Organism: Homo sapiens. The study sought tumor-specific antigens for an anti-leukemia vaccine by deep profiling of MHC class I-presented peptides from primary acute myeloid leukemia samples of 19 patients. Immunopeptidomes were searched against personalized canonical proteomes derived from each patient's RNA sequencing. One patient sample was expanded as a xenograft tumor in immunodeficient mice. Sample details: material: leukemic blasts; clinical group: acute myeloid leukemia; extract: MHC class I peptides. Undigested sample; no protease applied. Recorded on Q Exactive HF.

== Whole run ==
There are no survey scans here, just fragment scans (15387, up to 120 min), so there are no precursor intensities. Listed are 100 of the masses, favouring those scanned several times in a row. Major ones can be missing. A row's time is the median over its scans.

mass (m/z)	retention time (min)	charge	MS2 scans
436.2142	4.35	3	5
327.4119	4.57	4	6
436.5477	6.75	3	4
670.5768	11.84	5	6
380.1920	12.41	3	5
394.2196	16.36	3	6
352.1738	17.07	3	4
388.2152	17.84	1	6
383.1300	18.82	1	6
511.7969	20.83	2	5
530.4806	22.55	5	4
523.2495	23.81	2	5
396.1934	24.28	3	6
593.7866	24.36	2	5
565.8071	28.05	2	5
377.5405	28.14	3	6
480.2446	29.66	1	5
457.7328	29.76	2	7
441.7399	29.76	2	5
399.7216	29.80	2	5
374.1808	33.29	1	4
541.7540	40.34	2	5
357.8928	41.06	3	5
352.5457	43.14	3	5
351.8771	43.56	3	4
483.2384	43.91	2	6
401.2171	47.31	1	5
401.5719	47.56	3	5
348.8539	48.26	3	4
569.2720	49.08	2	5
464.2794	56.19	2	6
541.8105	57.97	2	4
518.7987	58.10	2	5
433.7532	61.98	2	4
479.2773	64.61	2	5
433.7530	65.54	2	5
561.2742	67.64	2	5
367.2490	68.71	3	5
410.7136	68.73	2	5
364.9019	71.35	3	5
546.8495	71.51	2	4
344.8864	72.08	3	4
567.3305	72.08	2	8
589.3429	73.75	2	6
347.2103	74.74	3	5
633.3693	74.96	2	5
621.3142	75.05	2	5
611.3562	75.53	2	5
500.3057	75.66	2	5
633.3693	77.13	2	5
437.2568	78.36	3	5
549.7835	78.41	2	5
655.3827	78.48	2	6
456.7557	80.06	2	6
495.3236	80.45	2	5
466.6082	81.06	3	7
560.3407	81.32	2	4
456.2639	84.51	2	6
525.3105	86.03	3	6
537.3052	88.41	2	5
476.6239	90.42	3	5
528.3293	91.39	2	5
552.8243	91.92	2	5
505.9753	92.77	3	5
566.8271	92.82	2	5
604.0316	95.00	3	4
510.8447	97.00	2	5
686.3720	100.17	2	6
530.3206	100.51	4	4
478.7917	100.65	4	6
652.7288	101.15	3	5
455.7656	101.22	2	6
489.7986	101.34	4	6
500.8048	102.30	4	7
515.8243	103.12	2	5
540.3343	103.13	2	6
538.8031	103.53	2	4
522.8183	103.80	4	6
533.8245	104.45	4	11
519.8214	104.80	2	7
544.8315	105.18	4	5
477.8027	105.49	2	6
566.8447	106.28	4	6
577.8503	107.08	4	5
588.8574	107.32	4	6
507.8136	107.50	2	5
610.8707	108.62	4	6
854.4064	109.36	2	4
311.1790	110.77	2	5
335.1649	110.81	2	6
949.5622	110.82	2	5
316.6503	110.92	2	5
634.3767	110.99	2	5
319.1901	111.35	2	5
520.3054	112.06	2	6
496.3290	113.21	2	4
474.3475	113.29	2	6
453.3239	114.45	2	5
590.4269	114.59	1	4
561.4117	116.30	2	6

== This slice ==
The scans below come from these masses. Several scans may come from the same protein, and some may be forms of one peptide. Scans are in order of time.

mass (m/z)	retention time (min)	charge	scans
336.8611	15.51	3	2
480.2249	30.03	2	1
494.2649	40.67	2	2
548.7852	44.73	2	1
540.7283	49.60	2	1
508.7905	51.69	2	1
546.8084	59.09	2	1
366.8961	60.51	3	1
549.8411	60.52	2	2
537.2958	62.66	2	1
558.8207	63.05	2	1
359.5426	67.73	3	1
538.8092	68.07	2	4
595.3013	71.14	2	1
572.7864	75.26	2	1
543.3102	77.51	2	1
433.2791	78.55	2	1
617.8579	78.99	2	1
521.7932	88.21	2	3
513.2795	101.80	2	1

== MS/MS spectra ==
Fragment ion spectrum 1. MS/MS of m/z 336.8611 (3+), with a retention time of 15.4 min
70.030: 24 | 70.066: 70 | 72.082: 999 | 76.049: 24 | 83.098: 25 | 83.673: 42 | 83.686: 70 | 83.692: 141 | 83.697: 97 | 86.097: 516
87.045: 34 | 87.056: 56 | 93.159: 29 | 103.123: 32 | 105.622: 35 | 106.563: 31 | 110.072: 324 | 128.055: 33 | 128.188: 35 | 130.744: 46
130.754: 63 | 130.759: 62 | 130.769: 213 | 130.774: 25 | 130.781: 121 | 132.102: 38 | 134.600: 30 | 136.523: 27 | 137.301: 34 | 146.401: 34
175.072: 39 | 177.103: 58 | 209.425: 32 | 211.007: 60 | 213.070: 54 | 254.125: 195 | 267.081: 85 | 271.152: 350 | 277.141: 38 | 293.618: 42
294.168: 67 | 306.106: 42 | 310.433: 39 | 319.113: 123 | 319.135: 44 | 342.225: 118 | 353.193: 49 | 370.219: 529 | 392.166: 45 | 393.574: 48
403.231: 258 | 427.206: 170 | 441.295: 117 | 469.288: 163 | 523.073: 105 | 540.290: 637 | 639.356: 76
Candidate peptides:
#1 NRVVHRDL - 0.99
Source protein: NUAK family SNF1-like kinase 2 (NUAK2, Q9H093)
Peak identities:
72.082 imm. V
86.097 imm. L/I
87.056 a1
110.072 imm. H
132.102 y1
177.103 b3-NH3(2+)
254.125 b2-NH3
271.152 b2
294.168 internal-HR
342.225 a3
353.193 b3-NH3
370.219 b3
403.231 y3
441.295 a4
469.288 b4
540.290 y4
639.356 y5

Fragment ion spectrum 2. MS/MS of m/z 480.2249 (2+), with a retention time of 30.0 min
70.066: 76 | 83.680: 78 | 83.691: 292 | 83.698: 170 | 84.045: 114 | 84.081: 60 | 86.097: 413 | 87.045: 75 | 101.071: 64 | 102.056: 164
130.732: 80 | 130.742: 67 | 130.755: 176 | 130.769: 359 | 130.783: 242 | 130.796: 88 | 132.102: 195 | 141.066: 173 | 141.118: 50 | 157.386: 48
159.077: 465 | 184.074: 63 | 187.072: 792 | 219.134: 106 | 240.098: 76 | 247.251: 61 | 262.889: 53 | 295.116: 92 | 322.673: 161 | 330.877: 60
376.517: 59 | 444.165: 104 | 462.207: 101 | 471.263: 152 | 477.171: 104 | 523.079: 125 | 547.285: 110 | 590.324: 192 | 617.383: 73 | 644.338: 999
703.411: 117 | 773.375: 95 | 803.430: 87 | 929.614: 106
Candidate peptides:
#1 GEEPGRDSL - 0.99
Source protein: Rho guanine nucleotide exchange factor 18 (ARHGEF18, Q6ZSZ5)
Peak identities:
70.066 imm. P
84.045 imm. E-H2O
86.097 imm. L/I
102.056 imm. E
132.102 y1
159.077 a2
187.072 b2
219.134 y2
322.673 y6(2+)
547.285 y5
644.338 y6
773.375 y7

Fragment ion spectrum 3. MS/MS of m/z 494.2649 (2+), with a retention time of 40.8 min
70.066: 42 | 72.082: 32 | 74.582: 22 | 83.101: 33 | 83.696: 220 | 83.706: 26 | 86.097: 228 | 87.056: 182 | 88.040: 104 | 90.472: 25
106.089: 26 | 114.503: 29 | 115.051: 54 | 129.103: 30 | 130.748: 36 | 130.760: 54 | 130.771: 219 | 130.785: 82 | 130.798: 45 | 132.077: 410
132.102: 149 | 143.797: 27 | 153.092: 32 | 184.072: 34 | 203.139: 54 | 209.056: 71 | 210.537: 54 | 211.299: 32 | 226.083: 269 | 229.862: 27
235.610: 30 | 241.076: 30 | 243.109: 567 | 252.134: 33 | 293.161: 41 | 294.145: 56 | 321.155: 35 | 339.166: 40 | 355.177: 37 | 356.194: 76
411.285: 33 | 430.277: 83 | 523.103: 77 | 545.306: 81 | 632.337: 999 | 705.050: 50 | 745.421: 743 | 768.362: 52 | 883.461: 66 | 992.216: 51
Candidate peptides:
#1 NQISDRAAL - 0.99
Source protein: Cytospin-A (SPECC1L, Q69YQ0)
Peak identities:
86.097 imm. L/I
87.056 a1
88.040 imm. D
132.102 y1
203.139 y2
226.083 b2-NH3
243.109 b2
339.166 b3-NH3
356.194 b3
430.277 y4
545.306 y5
632.337 y6
745.421 y7
768.362 b7-NH3

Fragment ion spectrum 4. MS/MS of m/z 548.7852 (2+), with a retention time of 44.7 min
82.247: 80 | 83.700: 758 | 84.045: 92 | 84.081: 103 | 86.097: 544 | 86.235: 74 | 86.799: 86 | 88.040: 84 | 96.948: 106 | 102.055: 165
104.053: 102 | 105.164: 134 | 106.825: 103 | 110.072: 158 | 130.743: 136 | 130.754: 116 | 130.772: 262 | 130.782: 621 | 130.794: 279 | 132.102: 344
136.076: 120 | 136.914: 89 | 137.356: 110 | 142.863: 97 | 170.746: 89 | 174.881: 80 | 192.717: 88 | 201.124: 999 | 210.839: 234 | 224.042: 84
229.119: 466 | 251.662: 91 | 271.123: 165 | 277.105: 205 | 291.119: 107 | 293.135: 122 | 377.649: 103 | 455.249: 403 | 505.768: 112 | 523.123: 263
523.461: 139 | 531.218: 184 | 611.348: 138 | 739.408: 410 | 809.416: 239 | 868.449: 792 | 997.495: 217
Candidate peptides:
#1 VEEQRPPEL - 0.99
Source protein: Leucine-rich repeat and calponin homology domain-containing protein 4 (LRCH4, O75427)
Peak identities:
84.045 imm. E-H2O
86.097 imm. L/I
102.055 imm. E
132.102 y1
201.124 a2
229.119 b2
455.249 y4
611.348 y5
739.408 y6
868.449 y7
997.495 y8

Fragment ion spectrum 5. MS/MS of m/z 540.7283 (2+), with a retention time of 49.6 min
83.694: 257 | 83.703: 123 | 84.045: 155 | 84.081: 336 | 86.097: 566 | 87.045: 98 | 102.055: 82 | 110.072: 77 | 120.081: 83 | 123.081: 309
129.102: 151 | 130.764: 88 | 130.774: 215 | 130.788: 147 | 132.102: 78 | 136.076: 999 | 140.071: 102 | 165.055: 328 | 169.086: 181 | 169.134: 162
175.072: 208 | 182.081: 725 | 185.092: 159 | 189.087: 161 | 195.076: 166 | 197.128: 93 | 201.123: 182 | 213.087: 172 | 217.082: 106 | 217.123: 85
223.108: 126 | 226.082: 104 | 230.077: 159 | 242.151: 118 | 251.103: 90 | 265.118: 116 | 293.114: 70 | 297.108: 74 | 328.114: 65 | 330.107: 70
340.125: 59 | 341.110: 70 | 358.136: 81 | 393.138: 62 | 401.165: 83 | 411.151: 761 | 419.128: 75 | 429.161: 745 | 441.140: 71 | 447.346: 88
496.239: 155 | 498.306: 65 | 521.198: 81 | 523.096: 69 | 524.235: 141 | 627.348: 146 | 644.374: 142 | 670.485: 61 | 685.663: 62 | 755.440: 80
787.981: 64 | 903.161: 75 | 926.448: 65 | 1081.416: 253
Candidate peptides:
#1 (-17.03)-QTDTLQNDY - 0.99
Source protein: Protein C-ets-1 (ETS1, P14921)
Peak identities:
84.045 a1
86.097 imm. L/I
136.076 imm. Y
182.081 y1
185.092 a2
189.087 internal-TD-CO
195.076 b2-H2O
213.087 b2
217.082 internal-TD
230.077 internal-ND
242.151 internal-LQ
297.108 y2
328.114 b3
358.136 internal-QND
393.138 y3-H2O
401.165 a4
411.151 y3
429.161 b4
521.198 y4-H2O
524.235 b5-H2O

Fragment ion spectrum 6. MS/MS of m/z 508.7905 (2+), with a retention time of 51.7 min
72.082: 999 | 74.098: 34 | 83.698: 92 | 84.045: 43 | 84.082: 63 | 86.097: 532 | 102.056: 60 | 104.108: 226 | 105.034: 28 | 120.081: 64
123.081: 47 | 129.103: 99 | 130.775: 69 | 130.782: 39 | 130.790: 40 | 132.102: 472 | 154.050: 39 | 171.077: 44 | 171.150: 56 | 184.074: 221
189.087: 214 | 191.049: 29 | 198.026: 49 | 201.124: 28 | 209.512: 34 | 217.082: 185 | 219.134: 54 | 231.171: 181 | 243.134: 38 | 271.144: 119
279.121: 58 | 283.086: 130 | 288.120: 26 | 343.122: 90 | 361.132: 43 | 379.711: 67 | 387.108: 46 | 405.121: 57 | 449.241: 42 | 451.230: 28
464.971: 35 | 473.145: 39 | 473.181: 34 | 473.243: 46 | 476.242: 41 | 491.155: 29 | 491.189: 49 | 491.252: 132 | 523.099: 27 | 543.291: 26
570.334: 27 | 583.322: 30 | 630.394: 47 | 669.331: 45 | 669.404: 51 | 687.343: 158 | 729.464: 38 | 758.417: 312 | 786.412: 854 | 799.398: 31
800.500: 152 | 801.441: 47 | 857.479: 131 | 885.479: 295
Candidate peptides:
#1 SEAVRGSVVL - 0.99
Source protein: Dedicator of cytokinesis protein 11 (DOCK11, Q5JSL3)
Peak identities:
72.082 imm. V
84.045 imm. E-H2O
86.097 imm. L/I
102.056 imm. E
132.102 y1
189.087 a2
217.082 b2
231.171 y2
288.120 b3
543.291 b5
630.394 y6
669.331 b7-H2O
687.343 b7
729.464 y7
758.417 a8
786.412 b8
800.500 y8
857.479 a9
885.479 b9

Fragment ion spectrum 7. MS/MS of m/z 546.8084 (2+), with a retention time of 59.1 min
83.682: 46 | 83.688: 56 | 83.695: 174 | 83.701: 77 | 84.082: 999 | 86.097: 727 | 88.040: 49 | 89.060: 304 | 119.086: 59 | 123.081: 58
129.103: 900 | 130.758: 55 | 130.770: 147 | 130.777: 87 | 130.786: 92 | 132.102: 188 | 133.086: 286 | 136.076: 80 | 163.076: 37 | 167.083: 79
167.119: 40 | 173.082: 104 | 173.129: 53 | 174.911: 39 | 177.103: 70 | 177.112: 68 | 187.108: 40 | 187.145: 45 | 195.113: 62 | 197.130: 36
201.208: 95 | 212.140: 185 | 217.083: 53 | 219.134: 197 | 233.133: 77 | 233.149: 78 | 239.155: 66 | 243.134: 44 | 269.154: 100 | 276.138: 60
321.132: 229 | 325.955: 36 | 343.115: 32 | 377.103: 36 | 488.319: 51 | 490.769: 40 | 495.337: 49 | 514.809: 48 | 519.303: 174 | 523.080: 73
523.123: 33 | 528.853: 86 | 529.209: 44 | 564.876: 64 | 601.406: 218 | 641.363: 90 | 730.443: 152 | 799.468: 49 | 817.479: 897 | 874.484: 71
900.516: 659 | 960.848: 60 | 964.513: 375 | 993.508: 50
Candidate peptides:
#1 KM(+15.99)SELRVTL - 0.99
Source protein: Microtubule-actin cross-linking factor 1, isoforms 1/2/3/4/5 (MACF1, Q9UPN3)
Peak identities:
84.082 imm. K-NH3
86.097 imm. L/I
132.102 y1
212.140 b2-CH4SO
233.149 y2
276.138 b2
488.319 y4
514.809 prec-CH4SO(2+)
601.406 y5
730.443 y6
799.468 y7-H2O
817.479 y7
900.516 y8-CH4SO
964.513 y8

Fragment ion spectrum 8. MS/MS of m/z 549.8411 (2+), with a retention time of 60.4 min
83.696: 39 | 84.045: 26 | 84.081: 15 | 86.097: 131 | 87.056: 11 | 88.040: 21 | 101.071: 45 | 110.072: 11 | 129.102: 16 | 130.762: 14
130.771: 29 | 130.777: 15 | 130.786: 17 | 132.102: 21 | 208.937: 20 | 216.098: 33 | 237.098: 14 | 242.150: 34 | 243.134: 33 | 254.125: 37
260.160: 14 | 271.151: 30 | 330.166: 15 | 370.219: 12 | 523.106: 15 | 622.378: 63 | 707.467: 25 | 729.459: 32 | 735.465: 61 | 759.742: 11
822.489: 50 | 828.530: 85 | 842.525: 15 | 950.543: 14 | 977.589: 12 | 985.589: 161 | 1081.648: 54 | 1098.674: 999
Candidate peptides:
#1 NRVLRISQL - 0.99
Source protein: Peroxisome biogenesis factor 2 (PEX2, P28328)
Peak identities:
84.045 imm. Q-NH3
86.097 imm. L/I
87.056 a1
101.071 imm. Q
132.102 y1
242.150 y2-H2O
243.134 y2-NH3
254.125 b2-NH3
260.160 y2
271.151 b2
330.166 y3-NH3
370.219 b3
622.378 b5-NH3
729.459 y6
735.465 b6-NH3
822.489 b7-NH3
828.530 y7
1098.674 prec

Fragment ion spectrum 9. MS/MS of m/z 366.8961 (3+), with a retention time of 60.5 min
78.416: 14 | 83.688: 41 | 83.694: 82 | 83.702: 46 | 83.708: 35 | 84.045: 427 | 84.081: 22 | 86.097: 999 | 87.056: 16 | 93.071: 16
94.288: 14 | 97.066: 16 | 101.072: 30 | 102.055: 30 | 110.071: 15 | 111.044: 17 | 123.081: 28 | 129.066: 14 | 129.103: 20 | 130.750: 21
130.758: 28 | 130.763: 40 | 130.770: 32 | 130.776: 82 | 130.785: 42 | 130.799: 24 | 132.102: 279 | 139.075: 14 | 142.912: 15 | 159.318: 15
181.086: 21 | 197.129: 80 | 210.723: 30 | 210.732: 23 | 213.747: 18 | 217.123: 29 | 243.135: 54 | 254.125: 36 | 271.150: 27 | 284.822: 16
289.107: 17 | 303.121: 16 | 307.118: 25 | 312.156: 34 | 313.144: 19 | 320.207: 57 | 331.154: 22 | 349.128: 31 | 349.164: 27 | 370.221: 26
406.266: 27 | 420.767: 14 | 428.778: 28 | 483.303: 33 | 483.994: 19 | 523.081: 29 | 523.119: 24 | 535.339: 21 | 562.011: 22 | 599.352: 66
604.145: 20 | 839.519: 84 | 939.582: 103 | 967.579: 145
Same neutral mass as scan 8, in a different charge state and at about the same time. The peaks in common include that scan's b2, b3 and y1.
Candidate peptides:
#1 NRVLRISQL - 0.99
Source protein: Peroxisome biogenesis factor 2 (PEX2, P28328)
Peak identities:
84.045 imm. Q-NH3
86.097 imm. L/I
87.056 a1
101.072 imm. Q
132.102 y1
243.135 y2-NH3
254.125 b2-NH3
271.150 b2
320.207 b5(2+)
370.221 b3
483.303 b4
599.352 y5-NH3
839.519 b7
939.582 a8
967.579 b8

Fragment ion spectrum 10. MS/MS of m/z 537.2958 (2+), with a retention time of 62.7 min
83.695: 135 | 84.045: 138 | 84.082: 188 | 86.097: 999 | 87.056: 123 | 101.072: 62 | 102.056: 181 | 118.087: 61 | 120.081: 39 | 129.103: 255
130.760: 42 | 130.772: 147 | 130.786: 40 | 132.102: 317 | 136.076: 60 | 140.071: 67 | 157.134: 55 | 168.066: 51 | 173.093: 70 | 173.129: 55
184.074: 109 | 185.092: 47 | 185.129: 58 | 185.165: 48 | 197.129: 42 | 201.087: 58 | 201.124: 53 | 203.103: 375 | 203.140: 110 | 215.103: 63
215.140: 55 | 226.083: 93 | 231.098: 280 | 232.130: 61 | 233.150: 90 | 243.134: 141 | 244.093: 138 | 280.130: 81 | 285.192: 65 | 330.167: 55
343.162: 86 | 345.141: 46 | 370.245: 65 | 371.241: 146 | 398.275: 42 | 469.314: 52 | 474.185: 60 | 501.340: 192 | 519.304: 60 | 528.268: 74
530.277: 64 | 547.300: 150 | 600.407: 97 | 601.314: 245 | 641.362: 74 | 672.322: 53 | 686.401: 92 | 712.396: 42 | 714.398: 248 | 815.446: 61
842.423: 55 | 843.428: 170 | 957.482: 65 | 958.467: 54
Candidate peptides:
#1 TENEVGKIAL - 0.99
Source protein: Death-inducer obliterator 1 (DIDO1, Q9BTC0)
Peak identities:
84.045 imm. E-H2O
84.082 imm. K-NH3
86.097 imm. L/I
87.056 imm. N
102.056 imm. E
132.102 y1
185.129 y2-H2O
203.103 a2
203.140 y2
231.098 b2
285.192 internal-VGK
343.162 internal-NEV
345.141 b3
370.245 internal-GKIA
398.275 internal-VGKI
474.185 b4
501.340 y5
600.407 y6

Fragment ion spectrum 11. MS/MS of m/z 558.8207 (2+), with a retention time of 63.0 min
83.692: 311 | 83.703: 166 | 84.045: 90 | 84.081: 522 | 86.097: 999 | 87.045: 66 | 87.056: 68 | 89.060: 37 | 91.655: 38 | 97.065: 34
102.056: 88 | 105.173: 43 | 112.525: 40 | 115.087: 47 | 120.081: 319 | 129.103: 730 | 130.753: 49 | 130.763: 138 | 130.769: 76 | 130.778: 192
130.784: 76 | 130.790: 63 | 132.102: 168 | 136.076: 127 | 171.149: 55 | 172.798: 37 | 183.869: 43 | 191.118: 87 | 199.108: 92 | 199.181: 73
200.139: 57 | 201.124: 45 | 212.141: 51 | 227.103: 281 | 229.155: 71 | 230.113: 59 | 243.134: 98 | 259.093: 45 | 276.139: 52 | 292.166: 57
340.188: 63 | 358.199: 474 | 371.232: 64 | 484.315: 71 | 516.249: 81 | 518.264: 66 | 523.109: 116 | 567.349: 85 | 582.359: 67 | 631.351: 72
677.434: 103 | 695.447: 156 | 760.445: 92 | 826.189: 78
Candidate peptides: no reliable match

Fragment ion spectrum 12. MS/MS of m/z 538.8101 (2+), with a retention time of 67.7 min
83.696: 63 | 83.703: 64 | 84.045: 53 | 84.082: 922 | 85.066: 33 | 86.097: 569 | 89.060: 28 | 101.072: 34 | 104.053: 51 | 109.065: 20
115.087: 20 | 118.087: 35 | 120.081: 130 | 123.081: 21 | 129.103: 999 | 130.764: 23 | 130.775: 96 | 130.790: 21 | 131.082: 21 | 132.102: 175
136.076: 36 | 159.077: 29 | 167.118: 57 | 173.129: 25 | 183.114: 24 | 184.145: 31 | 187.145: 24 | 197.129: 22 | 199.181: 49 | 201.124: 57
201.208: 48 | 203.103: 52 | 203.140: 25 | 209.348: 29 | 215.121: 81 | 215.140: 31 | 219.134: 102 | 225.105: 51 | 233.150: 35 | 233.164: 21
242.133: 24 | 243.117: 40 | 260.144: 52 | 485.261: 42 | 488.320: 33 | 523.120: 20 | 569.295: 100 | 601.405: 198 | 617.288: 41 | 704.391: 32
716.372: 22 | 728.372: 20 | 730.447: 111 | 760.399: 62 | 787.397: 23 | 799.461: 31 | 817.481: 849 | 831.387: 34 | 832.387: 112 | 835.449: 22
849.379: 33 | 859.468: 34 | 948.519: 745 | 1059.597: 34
Compared with scan 7, the neutral mass is about 16.00 Da lighter. The peaks in common include that scan's y1, y2, y4, y5, y6 and y7. Moved by the same mass: scan 7's b2 to 260.144, y8 to 948.519.
Candidate peptides:
#1 KMSELRVTL - 0.99
Source protein: Microtubule-actin cross-linking factor 1, isoforms 1/2/3/4/5 (MACF1, Q9UPN3)
Peak identities:
84.045 imm. E-H2O
84.082 imm. K-NH3
86.097 imm. L/I
104.053 imm. M
132.102 y1
173.129 internal-VT-CO
183.114 internal-VT-H2O
201.124 internal-VT
215.140 y2-H2O
233.150 y2
242.133 b2-H2O
243.117 b2-NH3
260.144 b2
488.320 y4
601.405 y5
728.372 b6-NH3
730.447 y6
817.481 y7
948.519 y8

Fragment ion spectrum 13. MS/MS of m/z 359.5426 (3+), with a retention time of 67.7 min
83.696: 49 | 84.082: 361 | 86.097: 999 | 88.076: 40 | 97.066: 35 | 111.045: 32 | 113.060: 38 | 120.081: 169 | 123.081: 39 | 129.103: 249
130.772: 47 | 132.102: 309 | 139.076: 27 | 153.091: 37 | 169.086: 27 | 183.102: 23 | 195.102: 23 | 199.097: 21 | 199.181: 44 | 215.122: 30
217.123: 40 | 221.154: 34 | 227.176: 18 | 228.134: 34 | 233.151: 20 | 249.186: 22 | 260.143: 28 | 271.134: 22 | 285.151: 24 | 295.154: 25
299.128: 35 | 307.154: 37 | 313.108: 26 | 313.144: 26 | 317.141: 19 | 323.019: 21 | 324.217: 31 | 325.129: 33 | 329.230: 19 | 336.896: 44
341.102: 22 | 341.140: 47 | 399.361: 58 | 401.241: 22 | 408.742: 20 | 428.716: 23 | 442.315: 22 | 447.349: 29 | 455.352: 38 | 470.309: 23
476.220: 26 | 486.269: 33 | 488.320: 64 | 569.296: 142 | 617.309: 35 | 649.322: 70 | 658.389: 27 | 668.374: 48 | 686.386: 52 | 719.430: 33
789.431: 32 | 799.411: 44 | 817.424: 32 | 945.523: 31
Same neutral mass as scan 12, at another charge and at about the same time. The peaks in common include that scan's b2, y1, y2 and y4.
Candidate peptides:
#1 KMSELRVTL - 0.99
Source protein: Microtubule-actin cross-linking factor 1, isoforms 1/2/3/4/5 (MACF1, Q9UPN3)
Peak identities:
84.082 imm. K-NH3
86.097 imm. L/I
132.102 y1
233.151 y2
260.143 b2
295.154 b5(2+)
470.309 y4-H2O
476.220 b4
486.269 internal-SELR
488.320 y4
945.523 b8

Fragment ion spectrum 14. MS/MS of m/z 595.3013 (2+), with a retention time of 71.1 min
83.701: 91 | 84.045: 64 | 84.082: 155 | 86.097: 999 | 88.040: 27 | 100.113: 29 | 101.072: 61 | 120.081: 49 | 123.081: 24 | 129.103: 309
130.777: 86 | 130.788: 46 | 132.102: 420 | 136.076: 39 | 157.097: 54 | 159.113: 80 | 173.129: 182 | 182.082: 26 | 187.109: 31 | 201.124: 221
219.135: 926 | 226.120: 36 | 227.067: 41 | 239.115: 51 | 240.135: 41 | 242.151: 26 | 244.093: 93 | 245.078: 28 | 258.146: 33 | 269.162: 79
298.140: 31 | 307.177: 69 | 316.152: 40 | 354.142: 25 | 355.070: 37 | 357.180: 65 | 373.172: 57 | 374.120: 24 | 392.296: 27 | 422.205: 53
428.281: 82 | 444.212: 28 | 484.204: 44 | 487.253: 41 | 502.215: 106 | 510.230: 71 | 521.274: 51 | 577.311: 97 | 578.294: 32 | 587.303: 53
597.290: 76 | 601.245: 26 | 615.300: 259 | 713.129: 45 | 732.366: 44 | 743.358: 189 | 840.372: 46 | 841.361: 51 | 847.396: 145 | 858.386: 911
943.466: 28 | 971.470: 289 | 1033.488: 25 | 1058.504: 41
Candidate peptides:
#1 KEDEIQDISL - 0.99
Source protein: Pericentrin (PCNT, O95613)
Peak identities:
84.045 imm. E-H2O
84.082 imm. K-NH3
86.097 imm. L/I
88.040 imm. D
101.072 imm. Q
132.102 y1
201.124 y2-H2O
219.135 y2
227.067 internal-ED-H2O
240.135 b2-H2O
242.151 internal-IQ
244.093 internal-QD
245.078 internal-ED
258.146 b2
298.140 internal-DIS-H2O
316.152 internal-DIS
357.180 internal-IQD
373.172 b3
374.120 internal-EDE
444.212 internal-QDIS
484.204 b4-H2O
502.215 b4
587.303 a5
597.290 b5-H2O
615.300 b5
743.358 b6
840.372 b7-H2O
841.361 b7-NH3
858.386 b7
971.470 b8
1058.504 b9

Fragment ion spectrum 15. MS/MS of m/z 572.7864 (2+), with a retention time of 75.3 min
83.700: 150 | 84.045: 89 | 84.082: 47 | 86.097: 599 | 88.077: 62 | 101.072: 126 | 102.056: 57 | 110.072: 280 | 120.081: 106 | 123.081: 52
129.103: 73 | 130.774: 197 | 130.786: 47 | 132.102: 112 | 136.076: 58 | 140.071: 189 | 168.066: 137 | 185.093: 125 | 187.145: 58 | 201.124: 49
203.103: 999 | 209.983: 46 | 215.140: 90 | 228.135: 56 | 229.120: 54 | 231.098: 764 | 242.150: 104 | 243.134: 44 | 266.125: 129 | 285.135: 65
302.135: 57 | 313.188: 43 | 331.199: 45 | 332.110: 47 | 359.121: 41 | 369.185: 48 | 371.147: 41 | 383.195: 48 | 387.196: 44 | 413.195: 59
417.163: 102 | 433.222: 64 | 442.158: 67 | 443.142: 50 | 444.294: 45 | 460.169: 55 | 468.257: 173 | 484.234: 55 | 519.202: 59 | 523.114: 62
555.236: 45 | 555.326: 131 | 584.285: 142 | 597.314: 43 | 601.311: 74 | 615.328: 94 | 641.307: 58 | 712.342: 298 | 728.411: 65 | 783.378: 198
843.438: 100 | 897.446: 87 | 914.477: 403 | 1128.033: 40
Candidate peptides:
#1 TEADIFHQAL - 0.99
Source protein: Dedicator of cytokinesis protein 11 (DOCK11, Q5JSL3)
Peak identities:
84.045 imm. E-H2O
86.097 imm. L/I
101.072 imm. Q
102.056 imm. E
110.072 imm. H
120.081 imm. F
132.102 y1
201.124 internal-DI-CO
203.103 a2
229.120 internal-DI
231.098 b2
266.125 internal-HQ
285.135 internal-FH
302.135 b3
313.188 y3-H2O
331.199 y3
413.195 internal-FHQ
417.163 b4
468.257 y4
484.234 internal-FHQA
615.328 y5
728.411 y6
843.438 y7
897.446 y8-NH3
914.477 y8

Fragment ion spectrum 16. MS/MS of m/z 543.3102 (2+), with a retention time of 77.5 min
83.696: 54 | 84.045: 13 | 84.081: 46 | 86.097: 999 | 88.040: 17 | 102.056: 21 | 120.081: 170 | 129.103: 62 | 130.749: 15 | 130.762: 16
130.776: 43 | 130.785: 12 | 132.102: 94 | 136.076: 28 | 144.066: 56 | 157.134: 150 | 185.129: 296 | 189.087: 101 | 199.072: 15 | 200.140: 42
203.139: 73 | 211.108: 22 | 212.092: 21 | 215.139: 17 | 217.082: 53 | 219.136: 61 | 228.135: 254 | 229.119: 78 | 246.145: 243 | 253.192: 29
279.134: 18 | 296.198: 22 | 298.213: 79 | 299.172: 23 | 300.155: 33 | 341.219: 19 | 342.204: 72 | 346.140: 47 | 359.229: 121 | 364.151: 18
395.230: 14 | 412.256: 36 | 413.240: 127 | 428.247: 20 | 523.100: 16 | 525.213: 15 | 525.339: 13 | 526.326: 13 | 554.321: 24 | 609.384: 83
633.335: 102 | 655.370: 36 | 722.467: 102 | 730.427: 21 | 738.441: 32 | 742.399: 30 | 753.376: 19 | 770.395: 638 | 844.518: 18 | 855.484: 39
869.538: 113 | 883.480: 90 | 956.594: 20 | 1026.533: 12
Candidate peptides:
#1 DTFIRHIAL - 0.99
Source protein: Putative neutrophil cytosol factor 1B (NCF1B, A6NI72) (or a close relative)
Peak identities:
86.097 imm. L/I
88.040 a1
120.081 imm. F
132.102 y1
185.129 y2-H2O
189.087 a2
199.072 b2-H2O
203.139 y2
217.082 b2
298.213 y3-H2O
346.140 b3-H2O
364.151 b3
554.321 internal-FIRH
609.384 y5
633.335 b5
722.467 y6
742.399 a6
753.376 b6-NH3
770.395 b6
855.484 a7
869.538 y7
883.480 b7

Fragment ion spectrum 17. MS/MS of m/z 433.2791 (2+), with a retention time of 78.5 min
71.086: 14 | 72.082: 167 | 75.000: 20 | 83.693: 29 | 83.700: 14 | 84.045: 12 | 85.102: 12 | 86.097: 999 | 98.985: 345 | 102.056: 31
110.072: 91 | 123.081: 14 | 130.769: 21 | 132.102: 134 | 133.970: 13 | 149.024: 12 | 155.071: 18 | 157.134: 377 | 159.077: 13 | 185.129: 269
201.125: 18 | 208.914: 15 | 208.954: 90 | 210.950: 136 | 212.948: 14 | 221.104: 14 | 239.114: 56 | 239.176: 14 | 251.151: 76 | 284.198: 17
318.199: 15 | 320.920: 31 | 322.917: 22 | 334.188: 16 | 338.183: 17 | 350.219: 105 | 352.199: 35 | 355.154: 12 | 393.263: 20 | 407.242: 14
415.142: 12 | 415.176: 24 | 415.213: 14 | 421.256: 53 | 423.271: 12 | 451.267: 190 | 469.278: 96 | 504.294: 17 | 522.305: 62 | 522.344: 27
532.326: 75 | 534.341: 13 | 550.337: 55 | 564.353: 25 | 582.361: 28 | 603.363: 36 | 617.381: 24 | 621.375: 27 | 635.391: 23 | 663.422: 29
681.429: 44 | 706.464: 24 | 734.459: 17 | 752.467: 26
Candidate peptides:
#1 LAVLHTVL - 0.99
Source protein: Autophagy-related protein 101 (ATG101, Q9BSB4)
Peak identities:
72.082 imm. V
86.097 imm. L/I
110.072 imm. H
132.102 y1
157.134 a2
185.129 b2
201.125 internal-TV
221.104 internal-HT-H2O
239.114 internal-HT
251.151 internal-LH
284.198 b3
318.199 b6(2+)
334.188 internal-LHT-H2O
338.183 internal-HTV
350.219 internal-VLH
352.199 internal-LHT
421.256 internal-AVLH
451.267 y4-H2O
469.278 y4
534.341 b5
564.353 y5-H2O
582.361 y5
617.381 b6-H2O
635.391 b6
663.422 y6-H2O
681.429 y6
706.464 a7
734.459 b7
752.467 y7

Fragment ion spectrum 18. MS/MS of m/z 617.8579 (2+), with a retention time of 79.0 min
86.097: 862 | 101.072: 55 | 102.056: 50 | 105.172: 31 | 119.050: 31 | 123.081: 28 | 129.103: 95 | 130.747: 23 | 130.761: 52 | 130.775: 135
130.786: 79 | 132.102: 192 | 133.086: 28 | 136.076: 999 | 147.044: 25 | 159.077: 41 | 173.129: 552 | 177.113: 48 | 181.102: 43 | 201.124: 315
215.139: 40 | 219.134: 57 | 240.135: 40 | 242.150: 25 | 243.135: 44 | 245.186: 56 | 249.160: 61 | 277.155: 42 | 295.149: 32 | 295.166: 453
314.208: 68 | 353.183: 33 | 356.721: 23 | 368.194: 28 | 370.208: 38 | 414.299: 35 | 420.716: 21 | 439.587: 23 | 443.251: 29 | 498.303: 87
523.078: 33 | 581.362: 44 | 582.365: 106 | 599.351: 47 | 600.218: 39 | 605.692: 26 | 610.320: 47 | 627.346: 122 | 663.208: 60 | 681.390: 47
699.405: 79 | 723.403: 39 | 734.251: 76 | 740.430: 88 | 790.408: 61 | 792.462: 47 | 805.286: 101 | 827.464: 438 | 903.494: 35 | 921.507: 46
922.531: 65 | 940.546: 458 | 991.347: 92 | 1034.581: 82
Candidate peptides:
#1 SLLEKQQIYL - 0.99
Source protein: Rho guanine nucleotide exchange factor 18 (ARHGEF18, Q6ZSZ5)
Peak identities:
86.097 imm. L/I
101.072 imm. Q
102.056 imm. E
132.102 y1
136.076 imm. Y
173.129 a2
201.124 b2
215.139 internal-LE-CO
242.150 internal-QI
243.135 internal-LE
277.155 y2-H2O
295.166 y2
314.208 b3
370.208 internal-QQI
443.251 b4
498.303 internal-KQQI
681.390 b6-H2O
699.405 b6
792.462 y6
827.464 b7
903.494 y7-H2O
921.507 y7
922.531 b8-H2O
940.546 b8
1034.581 y8

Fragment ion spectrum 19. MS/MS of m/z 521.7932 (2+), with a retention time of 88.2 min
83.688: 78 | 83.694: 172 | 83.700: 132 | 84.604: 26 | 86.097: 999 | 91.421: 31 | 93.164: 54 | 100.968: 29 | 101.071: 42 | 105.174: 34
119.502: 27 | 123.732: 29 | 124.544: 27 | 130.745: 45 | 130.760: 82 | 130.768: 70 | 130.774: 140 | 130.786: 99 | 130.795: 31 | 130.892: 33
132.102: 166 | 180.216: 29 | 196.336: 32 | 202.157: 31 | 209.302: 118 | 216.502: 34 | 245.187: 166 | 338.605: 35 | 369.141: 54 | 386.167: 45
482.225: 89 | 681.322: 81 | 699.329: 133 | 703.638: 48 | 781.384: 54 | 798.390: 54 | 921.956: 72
Candidate peptides:
#1 QEQIEAVLL - 0.99
Source protein: G1/S-specific cyclin-D2 (CCND2, P30279)
Peak identities:
86.097 imm. L/I
101.071 a1
132.102 y1
245.187 y2
369.141 b3-NH3
386.167 b3
482.225 b4-NH3
681.322 b6-H2O
699.329 b6

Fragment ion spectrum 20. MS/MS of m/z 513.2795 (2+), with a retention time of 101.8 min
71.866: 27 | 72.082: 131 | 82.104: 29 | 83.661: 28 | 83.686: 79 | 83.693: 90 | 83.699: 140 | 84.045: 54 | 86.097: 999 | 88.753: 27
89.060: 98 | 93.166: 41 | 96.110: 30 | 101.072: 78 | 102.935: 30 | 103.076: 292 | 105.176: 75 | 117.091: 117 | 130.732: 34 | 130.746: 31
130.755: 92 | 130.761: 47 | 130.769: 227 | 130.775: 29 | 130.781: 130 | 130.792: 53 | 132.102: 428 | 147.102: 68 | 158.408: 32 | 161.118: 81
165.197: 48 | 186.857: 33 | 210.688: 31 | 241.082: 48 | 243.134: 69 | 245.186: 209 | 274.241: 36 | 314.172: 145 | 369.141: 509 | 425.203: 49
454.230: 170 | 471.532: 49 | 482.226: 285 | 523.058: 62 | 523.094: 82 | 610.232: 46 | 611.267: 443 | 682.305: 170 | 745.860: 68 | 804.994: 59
Compared with scan 19, the neutral mass is about 17.03 Da lighter. The peaks in common include that scan's y1 and y2. Shifted by that mass: scan 19's b3 to 369.141, b6 to 682.305.
Candidate peptides:
#1 (-17.03)-QEQIEAVLL - 0.99
Source protein: G1/S-specific cyclin-D2 (CCND2, P30279)
Peak identities:
72.082 imm. V
84.045 a1
86.097 imm. L/I
101.072 imm. Q
132.102 y1
241.082 b2
243.134 internal-IE
245.186 y2
314.172 internal-IEA
369.141 b3
454.230 a4
482.226 b4
611.267 b5
682.305 b6

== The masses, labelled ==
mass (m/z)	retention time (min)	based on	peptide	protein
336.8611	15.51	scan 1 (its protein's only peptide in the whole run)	NRVVHRDL	NUAK2 (rests on one peptide)
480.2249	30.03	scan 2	GEEPGRDSL	ARHGEF18
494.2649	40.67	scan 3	NQISDRAAL	SPECC1L
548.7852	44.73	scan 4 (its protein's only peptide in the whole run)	VEEQRPPEL	LRCH4 (rests on one peptide)
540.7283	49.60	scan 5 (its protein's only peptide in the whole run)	(-17.03)-QTDTLQNDY	ETS1 (rests on one peptide)
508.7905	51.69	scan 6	SEAVRGSVVL	DOCK11
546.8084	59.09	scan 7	KM(+15.99)SELRVTL	MACF1
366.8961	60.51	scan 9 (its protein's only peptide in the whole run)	NRVLRISQL	PEX2 (rests on one peptide)
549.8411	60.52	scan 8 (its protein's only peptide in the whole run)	NRVLRISQL	PEX2 (rests on one peptide)
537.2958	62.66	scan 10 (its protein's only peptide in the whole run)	TENEVGKIAL	DIDO1 (rests on one peptide)
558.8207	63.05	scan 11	not assigned	-
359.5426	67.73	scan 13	KMSELRVTL	MACF1
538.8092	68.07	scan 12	KMSELRVTL	MACF1
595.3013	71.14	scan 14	KEDEIQDISL	PCNT
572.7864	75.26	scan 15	TEADIFHQAL	DOCK11
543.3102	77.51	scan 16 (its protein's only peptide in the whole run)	DTFIRHIAL	NCF1B (or a close relative) (rests on one peptide)
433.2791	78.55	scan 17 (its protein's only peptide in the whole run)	LAVLHTVL	ATG101 (rests on one peptide)
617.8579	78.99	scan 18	SLLEKQQIYL	ARHGEF18
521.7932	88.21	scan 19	QEQIEAVLL	CCND2
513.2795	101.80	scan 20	(-17.03)-QEQIEAVLL	CCND2

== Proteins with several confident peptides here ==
- Scans 2 and 18: 2 peptides of Rho guanine nucleotide exchange factor 18 (ARHGEF18, Q6ZSZ5). These scans cover residues 56-64 and 830-839 of its 1361 residues.
- Scans 6 and 15: 2 peptides of Dedicator of cytokinesis protein 11 (DOCK11, Q5JSL3). These scans cover residues 25-34 and 1386-1395 of its 2073 residues.